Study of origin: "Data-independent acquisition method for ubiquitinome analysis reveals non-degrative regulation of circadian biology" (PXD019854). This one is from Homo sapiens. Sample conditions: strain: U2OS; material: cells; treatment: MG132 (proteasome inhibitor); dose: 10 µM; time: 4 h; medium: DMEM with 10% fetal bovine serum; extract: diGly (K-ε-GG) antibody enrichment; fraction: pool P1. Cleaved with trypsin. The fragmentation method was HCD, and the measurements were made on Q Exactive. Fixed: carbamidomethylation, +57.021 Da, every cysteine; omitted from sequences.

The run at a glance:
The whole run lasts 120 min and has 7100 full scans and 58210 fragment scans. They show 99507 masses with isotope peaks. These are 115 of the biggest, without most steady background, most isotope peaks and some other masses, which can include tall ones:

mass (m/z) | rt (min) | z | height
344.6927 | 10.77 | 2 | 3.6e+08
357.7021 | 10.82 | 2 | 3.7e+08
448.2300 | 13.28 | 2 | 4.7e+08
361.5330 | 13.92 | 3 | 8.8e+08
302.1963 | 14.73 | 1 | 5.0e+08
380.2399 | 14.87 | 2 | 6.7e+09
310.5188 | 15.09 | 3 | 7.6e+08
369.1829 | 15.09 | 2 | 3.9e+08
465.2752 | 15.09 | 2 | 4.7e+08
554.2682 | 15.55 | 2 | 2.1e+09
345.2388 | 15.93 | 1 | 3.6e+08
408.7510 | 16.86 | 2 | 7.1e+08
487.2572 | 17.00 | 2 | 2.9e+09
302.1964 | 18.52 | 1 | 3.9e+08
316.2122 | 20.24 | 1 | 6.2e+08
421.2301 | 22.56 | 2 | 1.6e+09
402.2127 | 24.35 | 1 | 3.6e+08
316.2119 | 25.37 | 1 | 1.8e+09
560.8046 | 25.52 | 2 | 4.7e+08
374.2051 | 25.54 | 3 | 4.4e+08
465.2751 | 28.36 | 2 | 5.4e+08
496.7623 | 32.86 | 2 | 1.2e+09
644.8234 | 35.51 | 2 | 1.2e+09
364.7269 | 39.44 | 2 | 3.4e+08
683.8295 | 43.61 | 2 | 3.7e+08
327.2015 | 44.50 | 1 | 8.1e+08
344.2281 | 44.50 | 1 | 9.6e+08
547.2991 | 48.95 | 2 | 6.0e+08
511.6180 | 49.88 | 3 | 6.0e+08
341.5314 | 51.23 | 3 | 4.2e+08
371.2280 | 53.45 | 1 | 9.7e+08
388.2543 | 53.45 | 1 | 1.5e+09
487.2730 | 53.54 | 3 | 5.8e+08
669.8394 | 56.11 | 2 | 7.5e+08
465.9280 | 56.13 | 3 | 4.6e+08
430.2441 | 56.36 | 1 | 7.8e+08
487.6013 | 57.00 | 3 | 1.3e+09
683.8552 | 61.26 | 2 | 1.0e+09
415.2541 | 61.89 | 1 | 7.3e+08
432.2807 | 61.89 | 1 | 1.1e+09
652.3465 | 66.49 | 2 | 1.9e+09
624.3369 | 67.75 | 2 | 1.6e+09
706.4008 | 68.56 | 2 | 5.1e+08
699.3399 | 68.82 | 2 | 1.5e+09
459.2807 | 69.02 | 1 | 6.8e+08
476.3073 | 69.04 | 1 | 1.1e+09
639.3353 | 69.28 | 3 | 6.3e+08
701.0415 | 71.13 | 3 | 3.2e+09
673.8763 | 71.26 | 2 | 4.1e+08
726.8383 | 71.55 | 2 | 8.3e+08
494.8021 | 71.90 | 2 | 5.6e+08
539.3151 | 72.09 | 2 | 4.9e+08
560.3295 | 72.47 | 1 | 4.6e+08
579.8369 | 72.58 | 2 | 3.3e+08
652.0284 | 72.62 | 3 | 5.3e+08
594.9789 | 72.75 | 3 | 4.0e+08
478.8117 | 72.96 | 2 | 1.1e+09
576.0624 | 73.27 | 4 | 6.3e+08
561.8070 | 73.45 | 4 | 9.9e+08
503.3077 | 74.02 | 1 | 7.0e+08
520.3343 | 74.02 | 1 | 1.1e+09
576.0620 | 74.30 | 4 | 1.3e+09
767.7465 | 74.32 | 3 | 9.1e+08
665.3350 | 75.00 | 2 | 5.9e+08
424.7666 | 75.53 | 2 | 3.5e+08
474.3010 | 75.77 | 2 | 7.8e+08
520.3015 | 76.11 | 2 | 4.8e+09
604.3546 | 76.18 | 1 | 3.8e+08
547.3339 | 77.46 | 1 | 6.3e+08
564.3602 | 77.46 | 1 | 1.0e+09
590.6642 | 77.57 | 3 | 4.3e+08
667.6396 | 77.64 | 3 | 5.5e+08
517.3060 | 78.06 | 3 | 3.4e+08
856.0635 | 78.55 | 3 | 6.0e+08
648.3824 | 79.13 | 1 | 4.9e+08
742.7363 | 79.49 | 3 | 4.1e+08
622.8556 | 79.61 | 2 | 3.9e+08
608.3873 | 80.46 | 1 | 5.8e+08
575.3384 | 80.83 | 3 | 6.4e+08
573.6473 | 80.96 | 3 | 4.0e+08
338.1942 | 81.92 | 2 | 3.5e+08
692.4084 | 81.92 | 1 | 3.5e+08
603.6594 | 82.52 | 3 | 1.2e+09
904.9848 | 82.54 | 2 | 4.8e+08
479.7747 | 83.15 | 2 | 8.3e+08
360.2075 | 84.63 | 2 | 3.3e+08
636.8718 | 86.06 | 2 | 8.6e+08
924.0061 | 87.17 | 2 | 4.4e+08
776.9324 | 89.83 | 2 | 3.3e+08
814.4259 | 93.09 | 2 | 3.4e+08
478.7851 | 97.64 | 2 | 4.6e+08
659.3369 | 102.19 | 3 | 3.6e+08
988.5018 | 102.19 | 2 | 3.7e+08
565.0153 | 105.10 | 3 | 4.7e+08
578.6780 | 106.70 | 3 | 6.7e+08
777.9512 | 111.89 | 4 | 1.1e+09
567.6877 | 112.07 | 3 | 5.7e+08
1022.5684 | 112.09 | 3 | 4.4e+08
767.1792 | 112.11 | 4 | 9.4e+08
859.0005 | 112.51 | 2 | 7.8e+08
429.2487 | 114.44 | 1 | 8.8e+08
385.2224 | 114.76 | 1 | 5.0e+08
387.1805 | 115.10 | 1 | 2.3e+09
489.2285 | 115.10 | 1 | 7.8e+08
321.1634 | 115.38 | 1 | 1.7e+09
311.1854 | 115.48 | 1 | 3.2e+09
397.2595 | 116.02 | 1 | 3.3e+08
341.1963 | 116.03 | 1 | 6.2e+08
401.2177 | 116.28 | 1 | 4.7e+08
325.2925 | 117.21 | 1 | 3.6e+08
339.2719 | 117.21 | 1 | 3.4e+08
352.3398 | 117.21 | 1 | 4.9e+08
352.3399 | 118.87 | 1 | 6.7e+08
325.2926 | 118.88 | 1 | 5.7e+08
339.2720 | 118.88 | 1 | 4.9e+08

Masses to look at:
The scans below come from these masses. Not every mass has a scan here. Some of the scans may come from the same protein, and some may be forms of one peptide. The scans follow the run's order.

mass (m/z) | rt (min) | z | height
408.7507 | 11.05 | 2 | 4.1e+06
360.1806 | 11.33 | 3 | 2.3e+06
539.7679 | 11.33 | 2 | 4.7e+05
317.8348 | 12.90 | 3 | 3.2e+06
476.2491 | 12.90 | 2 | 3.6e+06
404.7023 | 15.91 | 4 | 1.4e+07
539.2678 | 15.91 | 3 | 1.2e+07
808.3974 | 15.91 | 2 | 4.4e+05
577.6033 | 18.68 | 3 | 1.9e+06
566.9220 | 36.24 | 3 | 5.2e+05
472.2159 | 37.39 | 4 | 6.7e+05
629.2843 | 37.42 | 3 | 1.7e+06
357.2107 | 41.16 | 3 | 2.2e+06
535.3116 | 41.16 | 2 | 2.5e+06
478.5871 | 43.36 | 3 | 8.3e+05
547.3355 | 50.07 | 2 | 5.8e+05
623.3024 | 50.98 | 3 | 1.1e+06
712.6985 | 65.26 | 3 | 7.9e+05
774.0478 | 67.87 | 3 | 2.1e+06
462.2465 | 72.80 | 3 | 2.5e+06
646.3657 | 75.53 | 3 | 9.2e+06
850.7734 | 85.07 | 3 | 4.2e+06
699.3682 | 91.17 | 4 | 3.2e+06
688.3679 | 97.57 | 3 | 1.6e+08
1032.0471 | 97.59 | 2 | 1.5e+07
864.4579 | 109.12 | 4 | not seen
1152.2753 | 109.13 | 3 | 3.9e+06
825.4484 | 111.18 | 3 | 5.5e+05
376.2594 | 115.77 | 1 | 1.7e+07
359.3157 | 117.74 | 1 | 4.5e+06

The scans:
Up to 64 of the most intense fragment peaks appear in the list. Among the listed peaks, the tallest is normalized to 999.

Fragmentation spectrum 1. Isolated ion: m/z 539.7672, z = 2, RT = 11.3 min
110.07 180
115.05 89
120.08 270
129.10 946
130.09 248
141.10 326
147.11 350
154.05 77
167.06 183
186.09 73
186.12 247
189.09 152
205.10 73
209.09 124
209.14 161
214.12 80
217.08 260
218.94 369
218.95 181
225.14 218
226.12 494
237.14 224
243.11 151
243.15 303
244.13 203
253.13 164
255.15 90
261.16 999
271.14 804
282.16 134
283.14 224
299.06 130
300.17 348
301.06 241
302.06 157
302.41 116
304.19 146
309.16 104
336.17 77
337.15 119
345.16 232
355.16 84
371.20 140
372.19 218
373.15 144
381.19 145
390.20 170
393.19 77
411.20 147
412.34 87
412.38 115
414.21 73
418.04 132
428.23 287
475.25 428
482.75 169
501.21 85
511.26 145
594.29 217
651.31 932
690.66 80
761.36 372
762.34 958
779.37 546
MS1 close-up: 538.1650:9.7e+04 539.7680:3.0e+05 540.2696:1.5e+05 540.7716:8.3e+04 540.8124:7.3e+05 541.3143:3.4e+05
Top hit: GK[+114.0429]QGGFENK (prob. 99%)
From: Gasdermin-E (GSDME, O60443)
Interpreted peaks: int(GG) 115.05, immonium F 120.08, y1-H2O 129.10, y1-NH3 130.09, y1 147.11, int(QG) 186.09, int(GF) 205.10, int(QGG) 243.11, y2-H2O 243.15, y2-NH3 244.13, y2 261.16, b2-H2O 282.16, b2-NH3 283.14, b2 300.17, b6-H2O++ 336.17, int(K[+114.0429]Q) 371.20, y3-H2O 372.19, y7-H2O++ 381.19, y3 390.20, b3-NH3 411.20, b3 428.23, y8++ 511.26, y5 594.29, y6 651.31, y7-H2O 761.36, y7-NH3 762.34, y7 779.37

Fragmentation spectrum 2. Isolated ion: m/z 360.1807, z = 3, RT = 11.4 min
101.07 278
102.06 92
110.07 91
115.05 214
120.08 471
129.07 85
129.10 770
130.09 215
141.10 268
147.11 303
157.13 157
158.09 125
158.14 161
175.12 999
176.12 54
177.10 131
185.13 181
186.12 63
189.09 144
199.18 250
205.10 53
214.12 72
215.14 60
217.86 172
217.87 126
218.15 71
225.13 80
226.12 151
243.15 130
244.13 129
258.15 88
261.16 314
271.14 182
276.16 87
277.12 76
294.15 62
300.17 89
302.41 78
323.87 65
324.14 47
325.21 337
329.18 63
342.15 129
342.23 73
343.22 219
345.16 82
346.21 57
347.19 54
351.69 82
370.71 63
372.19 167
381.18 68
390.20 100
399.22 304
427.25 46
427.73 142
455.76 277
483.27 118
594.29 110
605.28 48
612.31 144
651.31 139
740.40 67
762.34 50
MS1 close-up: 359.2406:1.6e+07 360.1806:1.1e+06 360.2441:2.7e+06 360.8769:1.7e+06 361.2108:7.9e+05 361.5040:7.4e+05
Same neutral mass as scan 1, at another charge and at about the same time. Shared peaks include that scan's b2, y1, y2, y3, y5 and y6.
Top hit: GK[+114.0429]QGGFENK (prob. 99%)
From: Gasdermin-E (GSDME, O60443)
Interpreted peaks: immonium Q 101.07, immonium E 102.06, immonium F 120.08, y1-H2O 129.10, y1-NH3 130.09, y1 147.11, y2-H2O 243.15, y2-NH3 244.13, y2 261.16, b2 300.17, y3-H2O 372.19, y7-H2O++ 381.18, y3 390.20, y5 594.29, y6 651.31, y7-NH3 762.34

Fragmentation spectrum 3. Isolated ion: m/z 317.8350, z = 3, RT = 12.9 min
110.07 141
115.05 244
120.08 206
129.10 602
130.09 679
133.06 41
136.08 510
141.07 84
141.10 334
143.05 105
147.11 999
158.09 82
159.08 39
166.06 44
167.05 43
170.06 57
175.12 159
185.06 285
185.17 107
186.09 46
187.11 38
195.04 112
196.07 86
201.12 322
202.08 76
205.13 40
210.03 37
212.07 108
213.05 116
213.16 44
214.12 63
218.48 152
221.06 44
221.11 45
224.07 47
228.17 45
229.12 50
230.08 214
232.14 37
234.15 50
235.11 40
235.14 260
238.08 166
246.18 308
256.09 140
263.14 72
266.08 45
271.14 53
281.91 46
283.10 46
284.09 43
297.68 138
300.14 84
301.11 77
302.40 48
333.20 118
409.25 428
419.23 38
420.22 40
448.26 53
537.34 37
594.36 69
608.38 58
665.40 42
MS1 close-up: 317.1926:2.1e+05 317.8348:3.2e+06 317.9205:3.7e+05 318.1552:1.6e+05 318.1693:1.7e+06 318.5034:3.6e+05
Top hit: DNAK[+114.0429]YVK (prob. 99%)
From: Protein transport protein Sec23A (SEC23A, Q15436)
Interpreted peaks: y1-H2O 129.10, y1-NH3 130.09, immonium Y 136.08, y1 147.11, int(NA-CO) 158.09, int(NA) 186.09, a2 202.08, y3++ 205.13, b2-H2O 212.07, b2-NH3 213.05, y2-H2O 228.17, b2 230.08, int(YV-CO) 235.14, y2 246.18, int(YV) 263.14, b3-H2O 283.10, b3-NH3 284.09, b3 301.11, y3 409.25

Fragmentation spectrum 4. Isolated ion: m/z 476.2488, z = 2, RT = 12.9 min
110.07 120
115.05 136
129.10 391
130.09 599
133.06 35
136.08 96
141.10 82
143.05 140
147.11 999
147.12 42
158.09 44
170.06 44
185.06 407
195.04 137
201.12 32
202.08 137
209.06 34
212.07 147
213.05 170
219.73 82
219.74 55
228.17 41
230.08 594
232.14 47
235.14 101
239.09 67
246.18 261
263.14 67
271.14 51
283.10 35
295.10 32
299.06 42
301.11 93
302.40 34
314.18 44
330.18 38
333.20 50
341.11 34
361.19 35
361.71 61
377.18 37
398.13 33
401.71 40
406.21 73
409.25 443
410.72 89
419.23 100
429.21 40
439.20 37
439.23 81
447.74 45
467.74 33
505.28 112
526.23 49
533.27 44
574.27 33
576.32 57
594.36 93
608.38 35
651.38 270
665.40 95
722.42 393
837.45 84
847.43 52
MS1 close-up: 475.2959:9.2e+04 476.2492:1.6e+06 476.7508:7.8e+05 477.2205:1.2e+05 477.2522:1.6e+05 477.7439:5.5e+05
The same neutral mass as scan 3, at another charge and at about the same time. Recurring here: that scan's b2, b3, y1, y2 and y3.
Top hit: DNAK[+114.0429]YVK (prob. 98%)
From: Protein transport protein Sec23A (SEC23A, Q15436)
Interpreted peaks: y1-H2O 129.10, y1-NH3 130.09, immonium Y 136.08, y1 147.11, a2 202.08, b2-H2O 212.07, b2-NH3 213.05, y2-H2O 228.17, b2 230.08, int(YV-CO) 235.14, y2 246.18, int(YV) 263.14, b3-H2O 283.10, b3 301.11, int(AK[+114.0429]) 314.18, y5++ 361.71, int(K[+114.0429]Y) 406.21, y3 409.25, precursor-NH3++ 467.74, int(K[+114.0429]YV) 505.28, b4-NH3 526.23, int(AK[+114.0429]YV) 576.32, y4 651.38, y5 722.42

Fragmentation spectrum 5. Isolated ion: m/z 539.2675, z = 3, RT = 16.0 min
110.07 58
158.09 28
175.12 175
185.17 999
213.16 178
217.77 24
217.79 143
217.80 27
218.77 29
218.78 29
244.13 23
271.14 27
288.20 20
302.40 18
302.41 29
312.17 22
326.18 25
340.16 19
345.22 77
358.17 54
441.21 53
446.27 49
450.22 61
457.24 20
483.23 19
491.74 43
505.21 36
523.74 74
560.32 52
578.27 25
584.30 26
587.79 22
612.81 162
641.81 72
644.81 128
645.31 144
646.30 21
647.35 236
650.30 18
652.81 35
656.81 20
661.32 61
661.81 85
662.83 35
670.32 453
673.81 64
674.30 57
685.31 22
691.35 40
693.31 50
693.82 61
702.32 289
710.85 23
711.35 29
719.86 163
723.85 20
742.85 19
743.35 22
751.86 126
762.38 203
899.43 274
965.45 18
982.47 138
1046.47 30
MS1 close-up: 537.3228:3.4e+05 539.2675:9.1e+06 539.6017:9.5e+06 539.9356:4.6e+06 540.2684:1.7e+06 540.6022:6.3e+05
Top hit: IVDK[+114.0429]M[+15.9949]HDSNTGIR (prob. 99%)
From: Pleckstrin-2 (PLEK2, Q9NYT0)
Interpreted peaks: immonium H 110.07, y1-NH3 158.09, y1 175.12, a2 185.17, b2 213.16, y2 288.20, y3 345.22, int(DK[+114.0429]) 358.17, y4 446.27, y8++ 450.22, int(VDK[+114.0429]) 457.24, y9-CH4SO++ 491.74, int(DK[+114.0429]M[+15.9949]) 505.21, y9++ 523.74, y5 560.32, y10-CH4SO++ 612.81, y10++ 644.81, y10++ isotope 645.31, y6 647.35, y11-CH4SO++ 670.32, y11-H2O++ 693.31, y11-H2O++ isotope 693.82, y11++ 702.32, y12-CH4SO++ 719.86, y12-H2O++ 742.85, y12-H2O++ isotope 743.35, y12++ 751.86, y7 762.38, y8 899.43, y9-CH4SO 982.47, y9 1046.47

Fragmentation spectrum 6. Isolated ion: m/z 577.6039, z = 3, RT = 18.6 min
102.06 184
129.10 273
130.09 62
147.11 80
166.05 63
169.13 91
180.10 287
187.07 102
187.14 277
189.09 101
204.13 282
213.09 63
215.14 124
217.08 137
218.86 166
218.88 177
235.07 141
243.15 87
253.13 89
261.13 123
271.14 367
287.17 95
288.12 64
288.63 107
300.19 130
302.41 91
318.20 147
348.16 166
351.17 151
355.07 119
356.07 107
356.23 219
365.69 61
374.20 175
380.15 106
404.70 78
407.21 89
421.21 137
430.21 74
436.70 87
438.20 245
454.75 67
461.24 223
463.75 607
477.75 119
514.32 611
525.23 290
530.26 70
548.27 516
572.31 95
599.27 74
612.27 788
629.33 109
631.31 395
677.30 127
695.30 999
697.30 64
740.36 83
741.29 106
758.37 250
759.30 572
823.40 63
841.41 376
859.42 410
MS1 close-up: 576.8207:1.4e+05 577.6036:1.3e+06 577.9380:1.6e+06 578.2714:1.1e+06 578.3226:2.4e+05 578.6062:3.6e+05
Top hit: LK[+114.0429]SEGETIM[+15.9949]SSSM[+15.9949]GK (prob. 99%)
From: Coatomer subunit delta (ARCN1, P48444)
Interpreted peaks: immonium E 102.06, y1-H2O 129.10, y1-NH3 130.09, y1 147.11, y2 204.13, y3-CH4SO 287.17, int(GET) 288.12, y7-CH4SO++ 348.16, y3 351.17, b2 356.23, y4-CH4SO 374.20, y7++ 380.15, y8-CH4SO++ 404.70, b7-H2O++ 421.21, b7++ 430.21, y8++ 436.70, y4 438.20, y5-CH4SO 461.24, b8-H2O++ 477.75, y5 525.23, y6-CH4SO 548.27, b4 572.31, y6 612.27, b5 629.33, y7-CH4SO 695.30, b6-H2O 740.36, y7-H2O 741.29, b6 758.37, y7 759.30, b7-H2O 841.41, b7 859.42

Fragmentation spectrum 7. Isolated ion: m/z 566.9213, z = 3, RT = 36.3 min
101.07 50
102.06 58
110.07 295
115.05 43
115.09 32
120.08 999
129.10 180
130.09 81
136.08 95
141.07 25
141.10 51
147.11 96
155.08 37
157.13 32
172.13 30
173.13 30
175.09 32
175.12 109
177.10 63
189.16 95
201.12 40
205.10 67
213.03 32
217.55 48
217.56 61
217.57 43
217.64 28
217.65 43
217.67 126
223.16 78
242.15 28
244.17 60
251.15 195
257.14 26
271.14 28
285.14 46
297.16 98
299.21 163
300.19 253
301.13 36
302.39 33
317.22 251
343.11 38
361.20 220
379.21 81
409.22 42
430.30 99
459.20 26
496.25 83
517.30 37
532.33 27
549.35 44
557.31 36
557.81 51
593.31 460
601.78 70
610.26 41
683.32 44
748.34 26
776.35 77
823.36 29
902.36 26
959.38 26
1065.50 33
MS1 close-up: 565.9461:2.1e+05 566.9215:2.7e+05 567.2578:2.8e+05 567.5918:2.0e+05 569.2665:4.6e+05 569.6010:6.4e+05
Top hit: FGEYHK[+114.0429]DDPSSFR (prob. 99%)
From: Protein transport protein Sec23A (SEC23A, Q15436)
Interpreted peaks: immonium E 102.06, immonium H 110.07, immonium F 120.08, immonium Y 136.08, y1 175.12, a2 177.10, b2 205.10, y5++ 297.16, int(YH) 301.13, y3 409.22, y4 496.25, y5 593.31, y9++ 601.78, int(HK[+114.0429]DD) 610.26, y10++ 683.32, y12++ 776.35, y7 823.36, y8 1065.50

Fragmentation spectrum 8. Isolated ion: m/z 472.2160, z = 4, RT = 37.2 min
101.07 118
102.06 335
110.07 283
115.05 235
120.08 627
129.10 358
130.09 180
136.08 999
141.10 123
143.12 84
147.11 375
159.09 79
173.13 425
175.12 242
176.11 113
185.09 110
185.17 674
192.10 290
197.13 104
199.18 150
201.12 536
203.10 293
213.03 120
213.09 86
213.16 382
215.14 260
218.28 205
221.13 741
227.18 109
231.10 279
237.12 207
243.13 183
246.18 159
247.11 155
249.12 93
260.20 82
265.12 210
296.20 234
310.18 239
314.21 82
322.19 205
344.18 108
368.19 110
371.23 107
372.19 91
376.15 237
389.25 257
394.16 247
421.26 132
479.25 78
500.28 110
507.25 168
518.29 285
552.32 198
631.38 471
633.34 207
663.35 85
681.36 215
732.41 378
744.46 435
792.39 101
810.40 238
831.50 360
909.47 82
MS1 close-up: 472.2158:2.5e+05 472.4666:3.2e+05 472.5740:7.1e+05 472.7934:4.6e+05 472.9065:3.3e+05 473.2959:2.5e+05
Top hit: TFTEM[+15.9949]DSHEEK[+114.0429]VFR (prob. 90%)
From: Coatomer subunit delta (ARCN1, P48444)
Interpreted peaks: immonium E 102.06, immonium H 110.07, immonium F 120.08, y1 175.12, a2 221.13, b2 249.12, y2 322.19, y3 421.26

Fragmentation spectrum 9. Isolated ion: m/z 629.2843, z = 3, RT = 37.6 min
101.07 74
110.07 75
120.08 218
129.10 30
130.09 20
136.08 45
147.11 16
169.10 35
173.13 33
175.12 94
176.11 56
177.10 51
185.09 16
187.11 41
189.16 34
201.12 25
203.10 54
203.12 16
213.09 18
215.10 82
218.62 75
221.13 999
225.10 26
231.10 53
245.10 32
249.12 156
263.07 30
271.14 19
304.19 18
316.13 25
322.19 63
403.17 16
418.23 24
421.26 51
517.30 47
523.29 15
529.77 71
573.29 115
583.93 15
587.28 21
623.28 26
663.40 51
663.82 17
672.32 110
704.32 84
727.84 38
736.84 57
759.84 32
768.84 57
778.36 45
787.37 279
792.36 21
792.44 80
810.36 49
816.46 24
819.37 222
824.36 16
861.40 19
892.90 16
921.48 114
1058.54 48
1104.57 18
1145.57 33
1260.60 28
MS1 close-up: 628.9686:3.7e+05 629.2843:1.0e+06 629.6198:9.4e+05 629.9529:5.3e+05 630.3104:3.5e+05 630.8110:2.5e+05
Same neutral mass as scan 8, in a different charge state and at about the same time. The peaks in common include scan 8's b2, y1, y2 and y3.
Top hit: TFTEM[+15.9949]DSHEEK[+114.0429]VFR (prob. 99%)
From: Coatomer subunit delta (ARCN1, P48444)
Interpreted peaks: immonium H 110.07, immonium F 120.08, y1 175.12, int(TE-CO) 203.10, int(TE-H2O) 213.09, a2 221.13, int(SH) 225.10, int(TE) 231.10, b2 249.12, int(M[+15.9949]D) 263.07, y2 322.19, y3 421.26, y7++ 529.77, y8++ 573.29, precursor-H2O+++ 623.28, y4 663.40, y10-CH4SO++ 672.32, y10++ 704.32, y11-CH4SO++ 736.84, y11-H2O++ 759.84, y11++ 768.84, y12-CH4SO++ 787.37, y5 792.44, y12-H2O++ 810.36, y12++ 819.37, y13++ 892.90, y6 921.48, y7 1058.54, y8 1145.57, y9 1260.60

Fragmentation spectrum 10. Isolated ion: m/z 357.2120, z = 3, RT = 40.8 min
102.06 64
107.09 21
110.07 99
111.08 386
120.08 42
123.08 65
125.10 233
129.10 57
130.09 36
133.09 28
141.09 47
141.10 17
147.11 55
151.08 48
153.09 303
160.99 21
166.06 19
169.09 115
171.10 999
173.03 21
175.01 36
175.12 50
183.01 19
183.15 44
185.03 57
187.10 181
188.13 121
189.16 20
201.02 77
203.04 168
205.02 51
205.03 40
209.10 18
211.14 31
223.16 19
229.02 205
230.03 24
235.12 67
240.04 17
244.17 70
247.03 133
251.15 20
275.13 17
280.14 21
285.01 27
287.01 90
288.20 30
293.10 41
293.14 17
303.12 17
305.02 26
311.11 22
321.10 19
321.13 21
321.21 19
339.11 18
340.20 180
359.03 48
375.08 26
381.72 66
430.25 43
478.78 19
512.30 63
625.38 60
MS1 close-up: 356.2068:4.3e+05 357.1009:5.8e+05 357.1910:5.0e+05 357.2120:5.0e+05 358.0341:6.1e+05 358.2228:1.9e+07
Top hit: LPPHISLHR (prob. 90%)
From: Pleckstrin-2 (PLEK2, Q9NYT0)
Interpreted peaks: immonium H 110.07, y1 175.12, a2 183.15, b2 211.14, y6++ 381.72, y7++ 430.25, y8++ 478.78, y4 512.30, y5 625.38

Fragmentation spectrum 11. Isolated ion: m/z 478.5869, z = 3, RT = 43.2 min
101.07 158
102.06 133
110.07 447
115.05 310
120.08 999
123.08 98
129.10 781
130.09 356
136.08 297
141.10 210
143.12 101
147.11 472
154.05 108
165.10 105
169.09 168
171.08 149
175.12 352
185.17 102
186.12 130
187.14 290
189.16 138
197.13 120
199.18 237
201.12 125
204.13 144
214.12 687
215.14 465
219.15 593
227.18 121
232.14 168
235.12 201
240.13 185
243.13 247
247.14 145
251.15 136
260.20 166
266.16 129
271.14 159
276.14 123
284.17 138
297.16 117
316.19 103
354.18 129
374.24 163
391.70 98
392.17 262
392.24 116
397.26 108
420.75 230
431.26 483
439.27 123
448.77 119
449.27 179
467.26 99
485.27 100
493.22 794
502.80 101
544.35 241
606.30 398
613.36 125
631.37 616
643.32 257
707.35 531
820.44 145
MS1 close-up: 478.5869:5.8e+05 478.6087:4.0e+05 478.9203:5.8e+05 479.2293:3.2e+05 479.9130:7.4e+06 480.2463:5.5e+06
Top hit: IEEK[+114.0429]ITLTCGR (prob. 99%)
From: Coatomer subunit delta (ARCN1, P48444)
Interpreted peaks: immonium E 102.06, y1 175.12, a2 215.14, y2 232.14, b2 243.13, int(TLT) 316.19, y6++ 354.18, y3 392.17, y4 493.22, y5 606.30, y6 707.35, y7 820.44

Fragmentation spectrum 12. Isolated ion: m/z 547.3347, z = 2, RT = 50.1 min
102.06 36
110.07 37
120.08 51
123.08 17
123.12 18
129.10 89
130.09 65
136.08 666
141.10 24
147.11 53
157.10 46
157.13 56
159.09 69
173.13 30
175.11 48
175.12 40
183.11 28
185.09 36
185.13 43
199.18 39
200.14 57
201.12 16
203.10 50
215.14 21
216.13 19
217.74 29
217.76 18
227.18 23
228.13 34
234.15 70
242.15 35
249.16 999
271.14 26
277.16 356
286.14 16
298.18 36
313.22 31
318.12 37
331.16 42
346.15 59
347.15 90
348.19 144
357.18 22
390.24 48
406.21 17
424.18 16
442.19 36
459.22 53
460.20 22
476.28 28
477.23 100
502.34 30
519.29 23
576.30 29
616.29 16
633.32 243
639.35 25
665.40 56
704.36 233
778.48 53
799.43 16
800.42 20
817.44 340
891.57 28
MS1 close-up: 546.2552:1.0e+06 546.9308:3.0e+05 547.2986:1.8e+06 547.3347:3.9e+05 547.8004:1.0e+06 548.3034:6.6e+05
Top hit: TTILYK[+114.0429]LK (prob. 85%); or TTLLYK[+114.0429]LK (prob. 10%)
The sequence fits with Ile and with Leu.
From: ADP-ribosylation factor 1 (ARF1, P84077) (or a close relative)
Interpreted peaks, taking the likeliest candidate: y1-H2O 129.10, y1-NH3 130.09, immonium Y 136.08, y1 147.11, a2 175.11, b2-H2O 185.09, b2 203.10, b3-H2O 298.18, int(ILY) 390.24, y3 502.34, int(LYK[+114.0429]) 519.29, y4 665.40, y5 778.48, b6-NH3 817.44, y6 891.57

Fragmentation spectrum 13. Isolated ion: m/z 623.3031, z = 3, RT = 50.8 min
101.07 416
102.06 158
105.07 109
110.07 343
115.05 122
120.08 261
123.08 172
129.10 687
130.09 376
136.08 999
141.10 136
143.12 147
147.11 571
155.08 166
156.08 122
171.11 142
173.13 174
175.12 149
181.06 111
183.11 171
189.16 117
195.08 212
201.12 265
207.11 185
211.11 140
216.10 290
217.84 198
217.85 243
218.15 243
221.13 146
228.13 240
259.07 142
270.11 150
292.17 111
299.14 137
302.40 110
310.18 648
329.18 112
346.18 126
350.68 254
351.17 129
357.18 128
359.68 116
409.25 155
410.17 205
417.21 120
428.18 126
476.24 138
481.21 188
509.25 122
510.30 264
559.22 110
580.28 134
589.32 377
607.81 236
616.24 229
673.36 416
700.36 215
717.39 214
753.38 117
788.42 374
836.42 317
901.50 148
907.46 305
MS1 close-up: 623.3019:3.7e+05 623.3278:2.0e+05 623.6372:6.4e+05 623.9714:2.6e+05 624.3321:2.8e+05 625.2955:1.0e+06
Top hit: QM[+15.9949]K[+114.0429]DISQAYYTVYK (prob. 99%)
From: Annexin A3 (ANXA3, P12429)
Interpreted peaks: a1 101.07, y1-H2O 129.10, y1-NH3 130.09, immonium Y 136.08, y1 147.11, b2-NH3 259.07, y2-H2O 292.17, y2 310.18, int(ISQ) 329.18, y3 409.25, int(YYT-H2O) 410.17, int(YYT) 428.18, y4 510.30, b4-NH3 616.24, y5 673.36, y6 836.42, y7 907.46

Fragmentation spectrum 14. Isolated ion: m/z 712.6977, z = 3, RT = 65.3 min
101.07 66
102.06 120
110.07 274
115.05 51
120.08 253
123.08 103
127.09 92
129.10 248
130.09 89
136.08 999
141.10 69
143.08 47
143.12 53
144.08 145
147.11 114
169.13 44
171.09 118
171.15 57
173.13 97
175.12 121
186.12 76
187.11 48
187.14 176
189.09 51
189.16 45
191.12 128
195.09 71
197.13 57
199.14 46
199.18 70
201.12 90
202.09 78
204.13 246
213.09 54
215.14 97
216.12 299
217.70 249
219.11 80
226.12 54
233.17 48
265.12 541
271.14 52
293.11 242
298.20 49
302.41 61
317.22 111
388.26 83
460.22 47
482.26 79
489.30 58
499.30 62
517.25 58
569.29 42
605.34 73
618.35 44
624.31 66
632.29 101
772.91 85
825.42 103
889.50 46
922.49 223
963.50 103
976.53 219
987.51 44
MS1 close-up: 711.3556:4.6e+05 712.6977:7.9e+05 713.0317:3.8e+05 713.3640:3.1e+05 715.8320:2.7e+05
Top hit: YEGK[+114.0429]FANHVSGTLETALGK (prob. 99%)
From: Gasdermin-E (GSDME, O60443)
Interpreted peaks: immonium E 102.06, immonium H 110.07, immonium F 120.08, y1-H2O 129.10, y1-NH3 130.09, immonium Y 136.08, y1 147.11, y2-H2O 186.12, y2-NH3 187.11, int(TL-CO) 187.14, int(FA-CO) 191.12, int(TL-H2O) 197.13, y2 204.13, int(TL) 215.14, int(FA) 219.11, a2 265.12, b2 293.11, y3 317.22, y4 388.26, y5 489.30, y6 618.35, y15++ 772.91, y9 889.50, y17++ 922.49, y10 976.53

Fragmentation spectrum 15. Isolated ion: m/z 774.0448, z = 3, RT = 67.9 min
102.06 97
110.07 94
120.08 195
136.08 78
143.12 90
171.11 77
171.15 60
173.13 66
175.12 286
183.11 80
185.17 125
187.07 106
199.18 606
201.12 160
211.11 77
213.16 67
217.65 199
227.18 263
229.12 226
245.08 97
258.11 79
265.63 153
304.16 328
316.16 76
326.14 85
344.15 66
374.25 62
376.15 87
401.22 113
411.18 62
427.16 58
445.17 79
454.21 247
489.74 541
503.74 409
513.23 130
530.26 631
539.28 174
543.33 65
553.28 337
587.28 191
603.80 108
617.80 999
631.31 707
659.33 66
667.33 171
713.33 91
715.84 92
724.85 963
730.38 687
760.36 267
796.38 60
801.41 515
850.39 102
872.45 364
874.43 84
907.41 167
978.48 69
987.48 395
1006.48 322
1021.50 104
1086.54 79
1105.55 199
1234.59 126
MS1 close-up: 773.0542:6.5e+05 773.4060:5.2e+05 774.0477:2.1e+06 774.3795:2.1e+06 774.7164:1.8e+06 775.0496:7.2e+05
Top hit: [-17.0265]-QYTSIHHGVVEVDAAVTPEER (prob. 99%)
From: Amyloid-beta precursor protein (APP, P05067)
Interpreted peaks: immonium E 102.06, immonium H 110.07, immonium Y 136.08, int(AV-CO) 143.12, int(AV) 171.11, int(SI-CO) 173.13, y1 175.12, int(SI-H2O) 183.11, int(DA) 187.07, int(SI) 201.12, int(VE-H2O) 211.11, int(VE) 229.12, int(DAA) 258.11, y4++ 265.63, y2 304.16, y5++ 316.16, int(EVD-H2O) 326.14, int(EVD) 344.15, b3 376.15, b4-H2O 445.17, b8++ 454.21, b9++ 503.74, y4-NH3 513.23, y4 530.26, b10++ 553.28, b11++ 617.80, y5 631.31, b12++ 667.33, b6 713.33, b13-H2O++ 715.84, b13++ 724.85, y6 730.38, b14++ 760.36, y7 801.41, b7 850.39, y8 872.45, b8 907.41, a9 978.48, y9 987.48, b9 1006.48, y10 1086.54, b10 1105.55, b11 1234.59

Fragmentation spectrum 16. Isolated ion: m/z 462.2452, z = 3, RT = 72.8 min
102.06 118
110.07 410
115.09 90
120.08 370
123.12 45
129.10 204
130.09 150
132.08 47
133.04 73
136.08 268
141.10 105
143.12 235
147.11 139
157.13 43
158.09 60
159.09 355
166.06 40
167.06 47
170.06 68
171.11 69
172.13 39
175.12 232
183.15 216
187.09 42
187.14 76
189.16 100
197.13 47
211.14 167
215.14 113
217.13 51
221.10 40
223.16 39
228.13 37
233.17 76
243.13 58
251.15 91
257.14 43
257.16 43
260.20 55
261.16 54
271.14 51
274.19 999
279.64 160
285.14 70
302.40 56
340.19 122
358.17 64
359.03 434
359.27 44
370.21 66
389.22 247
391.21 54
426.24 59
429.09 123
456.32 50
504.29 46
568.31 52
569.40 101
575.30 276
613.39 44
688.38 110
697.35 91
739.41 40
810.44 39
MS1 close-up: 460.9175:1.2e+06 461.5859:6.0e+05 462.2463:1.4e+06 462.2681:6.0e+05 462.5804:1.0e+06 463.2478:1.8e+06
Top hit: DK[+114.0429]PLELWDVR (prob. 99%)
From: WD repeat-containing protein 11 (WDR11, Q9BZH6)
Interpreted peaks: immonium E 102.06, y1-NH3 158.09, immonium W 159.09, y1 175.12, y2-NH3 257.16, y2 274.19, y4-NH3++ 279.64, int(PLE) 340.19, b2 358.17, y3 389.22, b4 568.31, y4 575.30, y5 688.38, b5 697.35, b6 810.44

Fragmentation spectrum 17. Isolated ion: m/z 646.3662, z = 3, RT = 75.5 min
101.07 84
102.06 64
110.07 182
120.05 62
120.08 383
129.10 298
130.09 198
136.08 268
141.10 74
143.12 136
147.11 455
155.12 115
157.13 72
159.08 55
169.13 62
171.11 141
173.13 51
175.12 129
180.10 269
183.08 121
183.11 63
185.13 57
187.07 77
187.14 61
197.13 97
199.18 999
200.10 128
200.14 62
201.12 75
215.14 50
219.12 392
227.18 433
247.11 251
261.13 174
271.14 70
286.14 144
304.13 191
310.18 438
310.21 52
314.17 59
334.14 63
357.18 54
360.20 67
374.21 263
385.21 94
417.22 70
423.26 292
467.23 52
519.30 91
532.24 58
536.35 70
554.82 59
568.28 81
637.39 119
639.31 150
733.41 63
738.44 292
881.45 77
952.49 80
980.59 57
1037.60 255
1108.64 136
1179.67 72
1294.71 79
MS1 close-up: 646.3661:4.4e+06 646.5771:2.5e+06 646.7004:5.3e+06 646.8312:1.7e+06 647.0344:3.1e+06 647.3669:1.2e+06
Top hit: ILM[+15.9949]VGLDAAGK[+114.0429]TTILYK (prob. 99%)
From: ADP-ribosylation factor 1 (ARF1, P84077) (or a close relative)
Interpreted peaks: y1-H2O 129.10, y1-NH3 130.09, immonium Y 136.08, int(GL-CO) 143.12, y1 147.11, int(DA-CO) 159.08, int(GL) 171.11, int(DA) 187.07, int(TI-CO) 187.14, int(TI-H2O) 197.13, a2 199.18, int(AAG) 200.10, int(TI) 215.14, int(M[+15.9949]V-CO) 219.12, b2 227.18, int(M[+15.9949]V) 247.11, int(LM[+15.9949]) 261.13, int(GLD) 286.14, int(M[+15.9949]VG) 304.13, y2 310.18, b3-CH4SO 310.21, int(GLDA) 357.18, int(LM[+15.9949]V) 360.20, b3 374.21, int(VGLD) 385.21, int(LM[+15.9949]VG) 417.22, y3 423.26, y8++ 519.30, y4 536.35, y9++ 554.82, y5 637.39, y6 738.44, y7 980.59, y8 1037.60, y9 1108.64, y10 1179.67, y11 1294.71

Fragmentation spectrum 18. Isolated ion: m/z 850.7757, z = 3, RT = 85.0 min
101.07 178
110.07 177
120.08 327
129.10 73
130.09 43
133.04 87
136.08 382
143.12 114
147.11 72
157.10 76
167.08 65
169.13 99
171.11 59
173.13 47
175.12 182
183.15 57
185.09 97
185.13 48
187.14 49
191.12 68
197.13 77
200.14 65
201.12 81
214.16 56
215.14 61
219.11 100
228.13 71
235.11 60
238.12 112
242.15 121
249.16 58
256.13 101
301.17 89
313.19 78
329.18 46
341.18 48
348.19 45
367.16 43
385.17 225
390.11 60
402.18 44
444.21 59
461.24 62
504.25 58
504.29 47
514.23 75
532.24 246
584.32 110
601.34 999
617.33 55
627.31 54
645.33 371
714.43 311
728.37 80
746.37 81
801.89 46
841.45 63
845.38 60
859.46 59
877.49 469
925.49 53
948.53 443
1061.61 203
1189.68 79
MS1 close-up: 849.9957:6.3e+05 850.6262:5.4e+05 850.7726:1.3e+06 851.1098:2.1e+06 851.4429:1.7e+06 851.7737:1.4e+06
Top hit: PSAEFITLNDCLQLAYLPSK[+114.0429]R (prob. 99%)
From: WD repeat-containing protein 11 (WDR11, Q9BZH6)
Interpreted peaks: immonium Q 101.07, immonium F 120.08, immonium C(cam) 133.04, immonium Y 136.08, a2 157.10, b2-H2O 167.08, y1 175.12, b2 185.09, int(LA) 185.13, int(IT-CO) 187.14, int(IT-H2O) 197.13, int(LQ-CO) 214.16, int(IT) 215.14, a3 228.13, int(AY) 235.11, b3-H2O 238.12, int(LQ) 242.15, b3 256.13, y4++ 301.17, int(QLA) 313.19, int(TLN) 329.18, int(LAY) 348.19, b4-H2O 367.16, b4 385.17, int(NDC) 390.11, int(CLQ) 402.18, int(TLND) 444.21, int(AEFI) 461.24, a5 504.25, y3 504.29, b5-H2O 514.23, b5 532.24, y4-NH3 584.32, y4 601.34, a6 617.33, b6-H2O 627.31, b6 645.33, y5 714.43, b7-H2O 728.37, b7 746.37, b8-H2O 841.45, b8 859.46, y6 877.49, y7 948.53, y8 1061.61, y9 1189.68

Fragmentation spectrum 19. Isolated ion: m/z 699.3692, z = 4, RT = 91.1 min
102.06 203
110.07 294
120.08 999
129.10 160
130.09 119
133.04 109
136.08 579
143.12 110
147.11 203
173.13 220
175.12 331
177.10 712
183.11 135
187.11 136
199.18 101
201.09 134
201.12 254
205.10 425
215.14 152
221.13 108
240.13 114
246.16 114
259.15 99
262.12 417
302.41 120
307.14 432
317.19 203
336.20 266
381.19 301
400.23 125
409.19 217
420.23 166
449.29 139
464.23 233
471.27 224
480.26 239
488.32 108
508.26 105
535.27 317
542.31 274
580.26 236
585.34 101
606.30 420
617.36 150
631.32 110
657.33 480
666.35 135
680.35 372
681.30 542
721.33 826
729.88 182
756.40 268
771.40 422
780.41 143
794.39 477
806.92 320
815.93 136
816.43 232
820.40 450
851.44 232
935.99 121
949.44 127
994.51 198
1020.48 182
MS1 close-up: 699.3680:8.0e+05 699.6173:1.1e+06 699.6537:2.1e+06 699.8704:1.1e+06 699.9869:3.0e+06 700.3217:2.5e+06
Top hit: VVHLLNDQHM[+15.9949]GVVTAAVSLITCLCK (prob. 99%)
From: AP-2 complex subunit alpha-1 (AP2A1, O95782)
Interpreted peaks: immonium H 110.07, y1-H2O 129.10, y1-NH3 130.09, immonium C(cam) 133.04, y1 147.11, y2 307.14, b3 336.20, y3 420.23, b4 449.29, y4 580.26, b12++ 680.35, y5 681.30, b13++ 729.88, b14-H2O++ 771.40, b14++ 780.41, y6 794.39, b15-H2O++ 806.92, b15++ 815.93, b15++ isotope 816.43, b16++ 851.44, b18-NH3++ 935.99, y8 994.51

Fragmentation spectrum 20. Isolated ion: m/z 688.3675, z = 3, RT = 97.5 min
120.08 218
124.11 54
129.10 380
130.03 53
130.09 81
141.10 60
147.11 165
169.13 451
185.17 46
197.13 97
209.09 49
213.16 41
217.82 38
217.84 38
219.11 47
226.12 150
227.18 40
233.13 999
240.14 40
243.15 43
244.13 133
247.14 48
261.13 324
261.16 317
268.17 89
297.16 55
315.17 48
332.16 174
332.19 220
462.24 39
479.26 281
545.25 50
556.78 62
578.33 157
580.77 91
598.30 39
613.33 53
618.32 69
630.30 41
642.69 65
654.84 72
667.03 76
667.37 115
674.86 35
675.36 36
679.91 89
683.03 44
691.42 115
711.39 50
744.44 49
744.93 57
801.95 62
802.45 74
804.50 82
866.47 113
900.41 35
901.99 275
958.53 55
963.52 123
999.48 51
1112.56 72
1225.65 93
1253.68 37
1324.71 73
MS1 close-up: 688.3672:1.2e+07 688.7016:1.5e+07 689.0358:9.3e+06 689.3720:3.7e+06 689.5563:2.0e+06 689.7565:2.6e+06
Top hit: M[+15.9949]LAEDELRDAVLLVFANK (prob. 99%)
From: ADP-ribosylation factor 1 (ARF1, P84077) (or a close relative)
Interpreted peaks: immonium F 120.08, y1-H2O 129.10, y1-NH3 130.09, y1 147.11, int(VL-CO) 185.17, b2-CH4SO 197.13, int(VL) 213.16, int(FA) 219.11, int(LL) 227.18, a2 233.13, y4++ 240.14, y2-H2O 243.15, y2-NH3 244.13, int(VF) 247.14, b2 261.13, y2 261.16, b3-CH4SO 268.17, y3-NH3 315.17, b3 332.16, y3 332.19, y4-NH3 462.24, y4 479.26, b9++ 545.25, y5 578.33, b10++ 580.77, b11++ 630.30, precursor-CH4SO+++ 667.03, precursor-CH4SO+++ isotope 667.37, y12++ 679.91, y6 691.42, y13++ 744.44, y13++ isotope 744.93, y14++ 801.95, y14++ isotope 802.45, y7 804.50, y17++ 958.53

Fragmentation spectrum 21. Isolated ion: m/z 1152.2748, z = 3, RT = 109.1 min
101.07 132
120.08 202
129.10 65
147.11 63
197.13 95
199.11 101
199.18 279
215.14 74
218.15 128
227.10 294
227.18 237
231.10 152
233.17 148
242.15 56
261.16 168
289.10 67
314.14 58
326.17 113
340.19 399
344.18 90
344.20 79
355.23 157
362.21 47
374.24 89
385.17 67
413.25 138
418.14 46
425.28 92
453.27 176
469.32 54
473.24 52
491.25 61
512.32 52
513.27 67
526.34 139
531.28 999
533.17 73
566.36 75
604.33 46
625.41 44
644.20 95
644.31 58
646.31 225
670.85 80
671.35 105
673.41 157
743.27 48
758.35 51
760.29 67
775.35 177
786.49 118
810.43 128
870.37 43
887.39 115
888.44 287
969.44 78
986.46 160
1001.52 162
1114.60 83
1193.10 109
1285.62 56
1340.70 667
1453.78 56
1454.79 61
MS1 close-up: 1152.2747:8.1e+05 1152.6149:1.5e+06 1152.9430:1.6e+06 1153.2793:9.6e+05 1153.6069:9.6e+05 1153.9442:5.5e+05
Top hit: LIQCENEVGK[+114.0429]LLFITEIPELILEDPSEAK (prob. 99%)
From: Nonsense-mediated mRNA decay factor SMG7 (SMG7, Q92540)
Interpreted peaks: immonium Q 101.07, immonium F 120.08, y1-H2O 129.10, y1 147.11, int(IT-H2O) 197.13, int(PE-CO) 199.11, a2 199.18, int(IT) 215.14, y2 218.15, int(PE) 227.10, b2 227.18, int(TE) 231.10, int(LF-CO) 233.17, int(IQ) 242.15, int(LF) 261.16, int(QC) 289.10, int(PSE) 314.14, int(ITE-H2O) 326.17, int(EIP) 340.19, int(ITE) 344.18, int(FIT-H2O) 344.20, b3 355.23, int(FIT) 362.21, int(LLF) 374.24, int(PSEA) 385.17, int(GK[+114.0429]L) 413.25, int(QCE) 418.14, int(IPEL) 453.27, int(K[+114.0429]LL) 469.32, int(FITE) 491.25, int(VGK[+114.0429]L) 512.32, y5-H2O 513.27, int(GK[+114.0429]LL) 526.34, y5 531.28, int(CENE) 533.17, int(PELIL) 566.36, b5 644.31, y6 646.31, y12++ 670.85, y12++ isotope 671.35, b6 758.35, y7 775.35, b7-NH3 870.37, b7 887.39, y8 888.44, b8-NH3 969.44, b8 986.46, y9 1001.52, y10 1114.60, b10 1285.62, y12 1340.70, y13 1453.78, y13 isotope 1454.79

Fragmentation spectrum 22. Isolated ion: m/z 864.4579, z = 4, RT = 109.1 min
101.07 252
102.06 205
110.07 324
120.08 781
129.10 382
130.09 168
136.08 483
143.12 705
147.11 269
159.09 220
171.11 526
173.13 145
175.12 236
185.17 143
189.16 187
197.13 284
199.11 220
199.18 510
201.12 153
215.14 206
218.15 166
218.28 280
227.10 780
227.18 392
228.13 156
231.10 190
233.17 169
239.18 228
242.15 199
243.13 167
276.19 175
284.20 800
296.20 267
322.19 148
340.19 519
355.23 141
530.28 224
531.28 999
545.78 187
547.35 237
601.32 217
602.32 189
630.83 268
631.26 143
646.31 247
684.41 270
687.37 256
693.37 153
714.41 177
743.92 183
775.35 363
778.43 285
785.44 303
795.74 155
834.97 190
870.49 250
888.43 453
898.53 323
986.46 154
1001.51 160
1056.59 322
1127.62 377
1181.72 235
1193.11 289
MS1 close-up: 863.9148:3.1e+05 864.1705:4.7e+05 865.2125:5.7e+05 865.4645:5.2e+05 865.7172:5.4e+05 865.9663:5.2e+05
The same neutral mass as scan 21, at another charge and at about the same time. Shared peaks include scan 21's b8, y1, y2, y5, y6, y7, y8 and y9.
Top hit: LIQCENEVGK[+114.0429]LLFITEIPELILEDPSEAK (prob. 90%)
From: Nonsense-mediated mRNA decay factor SMG7 (SMG7, Q92540)
Interpreted peaks: immonium Q 101.07, immonium E 102.06, immonium F 120.08, y1-H2O 129.10, y1-NH3 130.09, y1 147.11, a2 199.18, y2-NH3 201.12, y2 218.15, b2 227.18, int(EIP) 340.19, b3 355.23, y5 531.28, y6 646.31, y7 775.35, y8 888.43, b8 986.46, y9 1001.51

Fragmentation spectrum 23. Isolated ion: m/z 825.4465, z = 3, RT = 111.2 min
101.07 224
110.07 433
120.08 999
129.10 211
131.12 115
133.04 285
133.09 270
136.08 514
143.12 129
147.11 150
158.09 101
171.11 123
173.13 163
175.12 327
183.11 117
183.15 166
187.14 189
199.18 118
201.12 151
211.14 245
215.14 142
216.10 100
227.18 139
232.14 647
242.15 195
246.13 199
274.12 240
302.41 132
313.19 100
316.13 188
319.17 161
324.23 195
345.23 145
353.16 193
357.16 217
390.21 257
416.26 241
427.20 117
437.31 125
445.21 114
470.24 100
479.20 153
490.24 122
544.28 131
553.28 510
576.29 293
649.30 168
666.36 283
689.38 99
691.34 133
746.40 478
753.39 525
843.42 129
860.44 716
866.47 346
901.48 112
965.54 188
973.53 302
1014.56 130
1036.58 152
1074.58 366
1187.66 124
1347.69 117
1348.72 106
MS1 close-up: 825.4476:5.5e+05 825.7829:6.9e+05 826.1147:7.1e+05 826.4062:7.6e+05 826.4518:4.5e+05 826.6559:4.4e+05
Top hit: DSK[+114.0429]VFPLLLCITLNGLCALGR (prob. 99%)
From: Gasdermin-E (GSDME, O60443)
Interpreted peaks: immonium F 120.08, immonium C(cam) 133.04, y1-NH3 158.09, y1 175.12, y2 232.14, int(ALG) 242.15, int(PLL) 324.23, y3 345.23, y4 416.26, b3-H2O 427.20, int(PLLL) 437.31, b3 445.21, b4 544.28, y5 576.29, y6 689.38, b5 691.34, y7 746.40, y8-NH3 843.42, y8 860.44, b7 901.48, y9 973.53, b8 1014.56, y10 1074.58, y11 1187.66, y12 1347.69

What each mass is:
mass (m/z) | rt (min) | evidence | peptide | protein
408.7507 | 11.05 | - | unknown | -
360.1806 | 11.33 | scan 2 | GK[+114.0429]QGGFENK | GSDME
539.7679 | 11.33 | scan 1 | GK[+114.0429]QGGFENK | GSDME
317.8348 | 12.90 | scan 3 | DNAK[+114.0429]YVK | SEC23A
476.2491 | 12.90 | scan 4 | DNAK[+114.0429]YVK | SEC23A
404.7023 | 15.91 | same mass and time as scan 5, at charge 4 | IVDK[+114.0429]M[+15.9949]HDSNTGIR | PLEK2
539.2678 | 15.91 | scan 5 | IVDK[+114.0429]M[+15.9949]HDSNTGIR | PLEK2
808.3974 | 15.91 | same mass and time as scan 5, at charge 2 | IVDK[+114.0429]M[+15.9949]HDSNTGIR | PLEK2
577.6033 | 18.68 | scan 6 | LK[+114.0429]SEGETIM[+15.9949]SSSM[+15.9949]GK | ARCN1
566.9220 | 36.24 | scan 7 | FGEYHK[+114.0429]DDPSSFR | SEC23A
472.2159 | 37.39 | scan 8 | TFTEM[+15.9949]DSHEEK[+114.0429]VFR | ARCN1
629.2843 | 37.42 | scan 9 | TFTEM[+15.9949]DSHEEK[+114.0429]VFR | ARCN1
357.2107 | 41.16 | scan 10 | LPPHISLHR | PLEK2
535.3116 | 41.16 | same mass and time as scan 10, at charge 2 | LPPHISLHR | PLEK2
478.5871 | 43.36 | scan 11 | IEEK[+114.0429]ITLTCGR | ARCN1
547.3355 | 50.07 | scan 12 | TTILYK[+114.0429]LK | ARF1 (or a close relative)
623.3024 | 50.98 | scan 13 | QM[+15.9949]K[+114.0429]DISQAYYTVYK | ANXA3
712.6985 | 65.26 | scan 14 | YEGK[+114.0429]FANHVSGTLETALGK | GSDME
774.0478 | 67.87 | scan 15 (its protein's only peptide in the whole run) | [-17.0265]-QYTSIHHGVVEVDAAVTPEER | APP (rests on one peptide)
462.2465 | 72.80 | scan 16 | DK[+114.0429]PLELWDVR | WDR11
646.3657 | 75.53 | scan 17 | ILM[+15.9949]VGLDAAGK[+114.0429]TTILYK | ARF1 (or a close relative)
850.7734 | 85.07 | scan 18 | PSAEFITLNDCLQLAYLPSK[+114.0429]R | WDR11
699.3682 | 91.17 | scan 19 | VVHLLNDQHM[+15.9949]GVVTAAVSLITCLCK | AP2A1
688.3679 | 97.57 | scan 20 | M[+15.9949]LAEDELRDAVLLVFANK | ARF1 (or a close relative)
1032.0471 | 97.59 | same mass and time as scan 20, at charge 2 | M[+15.9949]LAEDELRDAVLLVFANK | ARF1 (or a close relative)
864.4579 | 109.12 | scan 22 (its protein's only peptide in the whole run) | LIQCENEVGK[+114.0429]LLFITEIPELILEDPSEAK | SMG7 (rests on one peptide)
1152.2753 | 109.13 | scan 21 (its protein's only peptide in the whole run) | LIQCENEVGK[+114.0429]LLFITEIPELILEDPSEAK | SMG7 (rests on one peptide)
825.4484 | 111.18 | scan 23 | DSK[+114.0429]VFPLLLCITLNGLCALGR | GSDME
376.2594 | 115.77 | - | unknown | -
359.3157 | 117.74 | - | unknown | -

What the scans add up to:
- Scans 1, 2, 14 and 23: 3 peptides of Gasdermin-E (GSDME, O60443). These scans cover residues 80-98, 239-247 and 473-493 of its 496 residues.
- Scans 3, 4 and 7: 2 peptides of Protein transport protein Sec23A (SEC23A, Q15436). These scans cover residues 319-325 and 557-569 of its 765 residues.
- Scans 5 and 10: 2 peptides of Pleckstrin-2 (PLEK2, Q9NYT0). These scans cover residues 123-144 of its 353 residues.
- Scans 6, 8, 9 and 11: 3 peptides of Coatomer subunit delta (ARCN1, P48444). These scans cover residues 132-145, 242-256 and 278-288 of its 511 residues.
- Scans 12, 17 and 20: 3 peptides of ADP-ribosylation factor 1 (ARF1, P84077). These scans cover residues 20-38 and 110-127 of its 181 residues. Each could also come from a close relative.
- Scans 16 and 18: 2 peptides of WD repeat-containing protein 11 (WDR11, Q9BZH6). These scans cover residues 237-257 and 589-598 of its 1224 residues.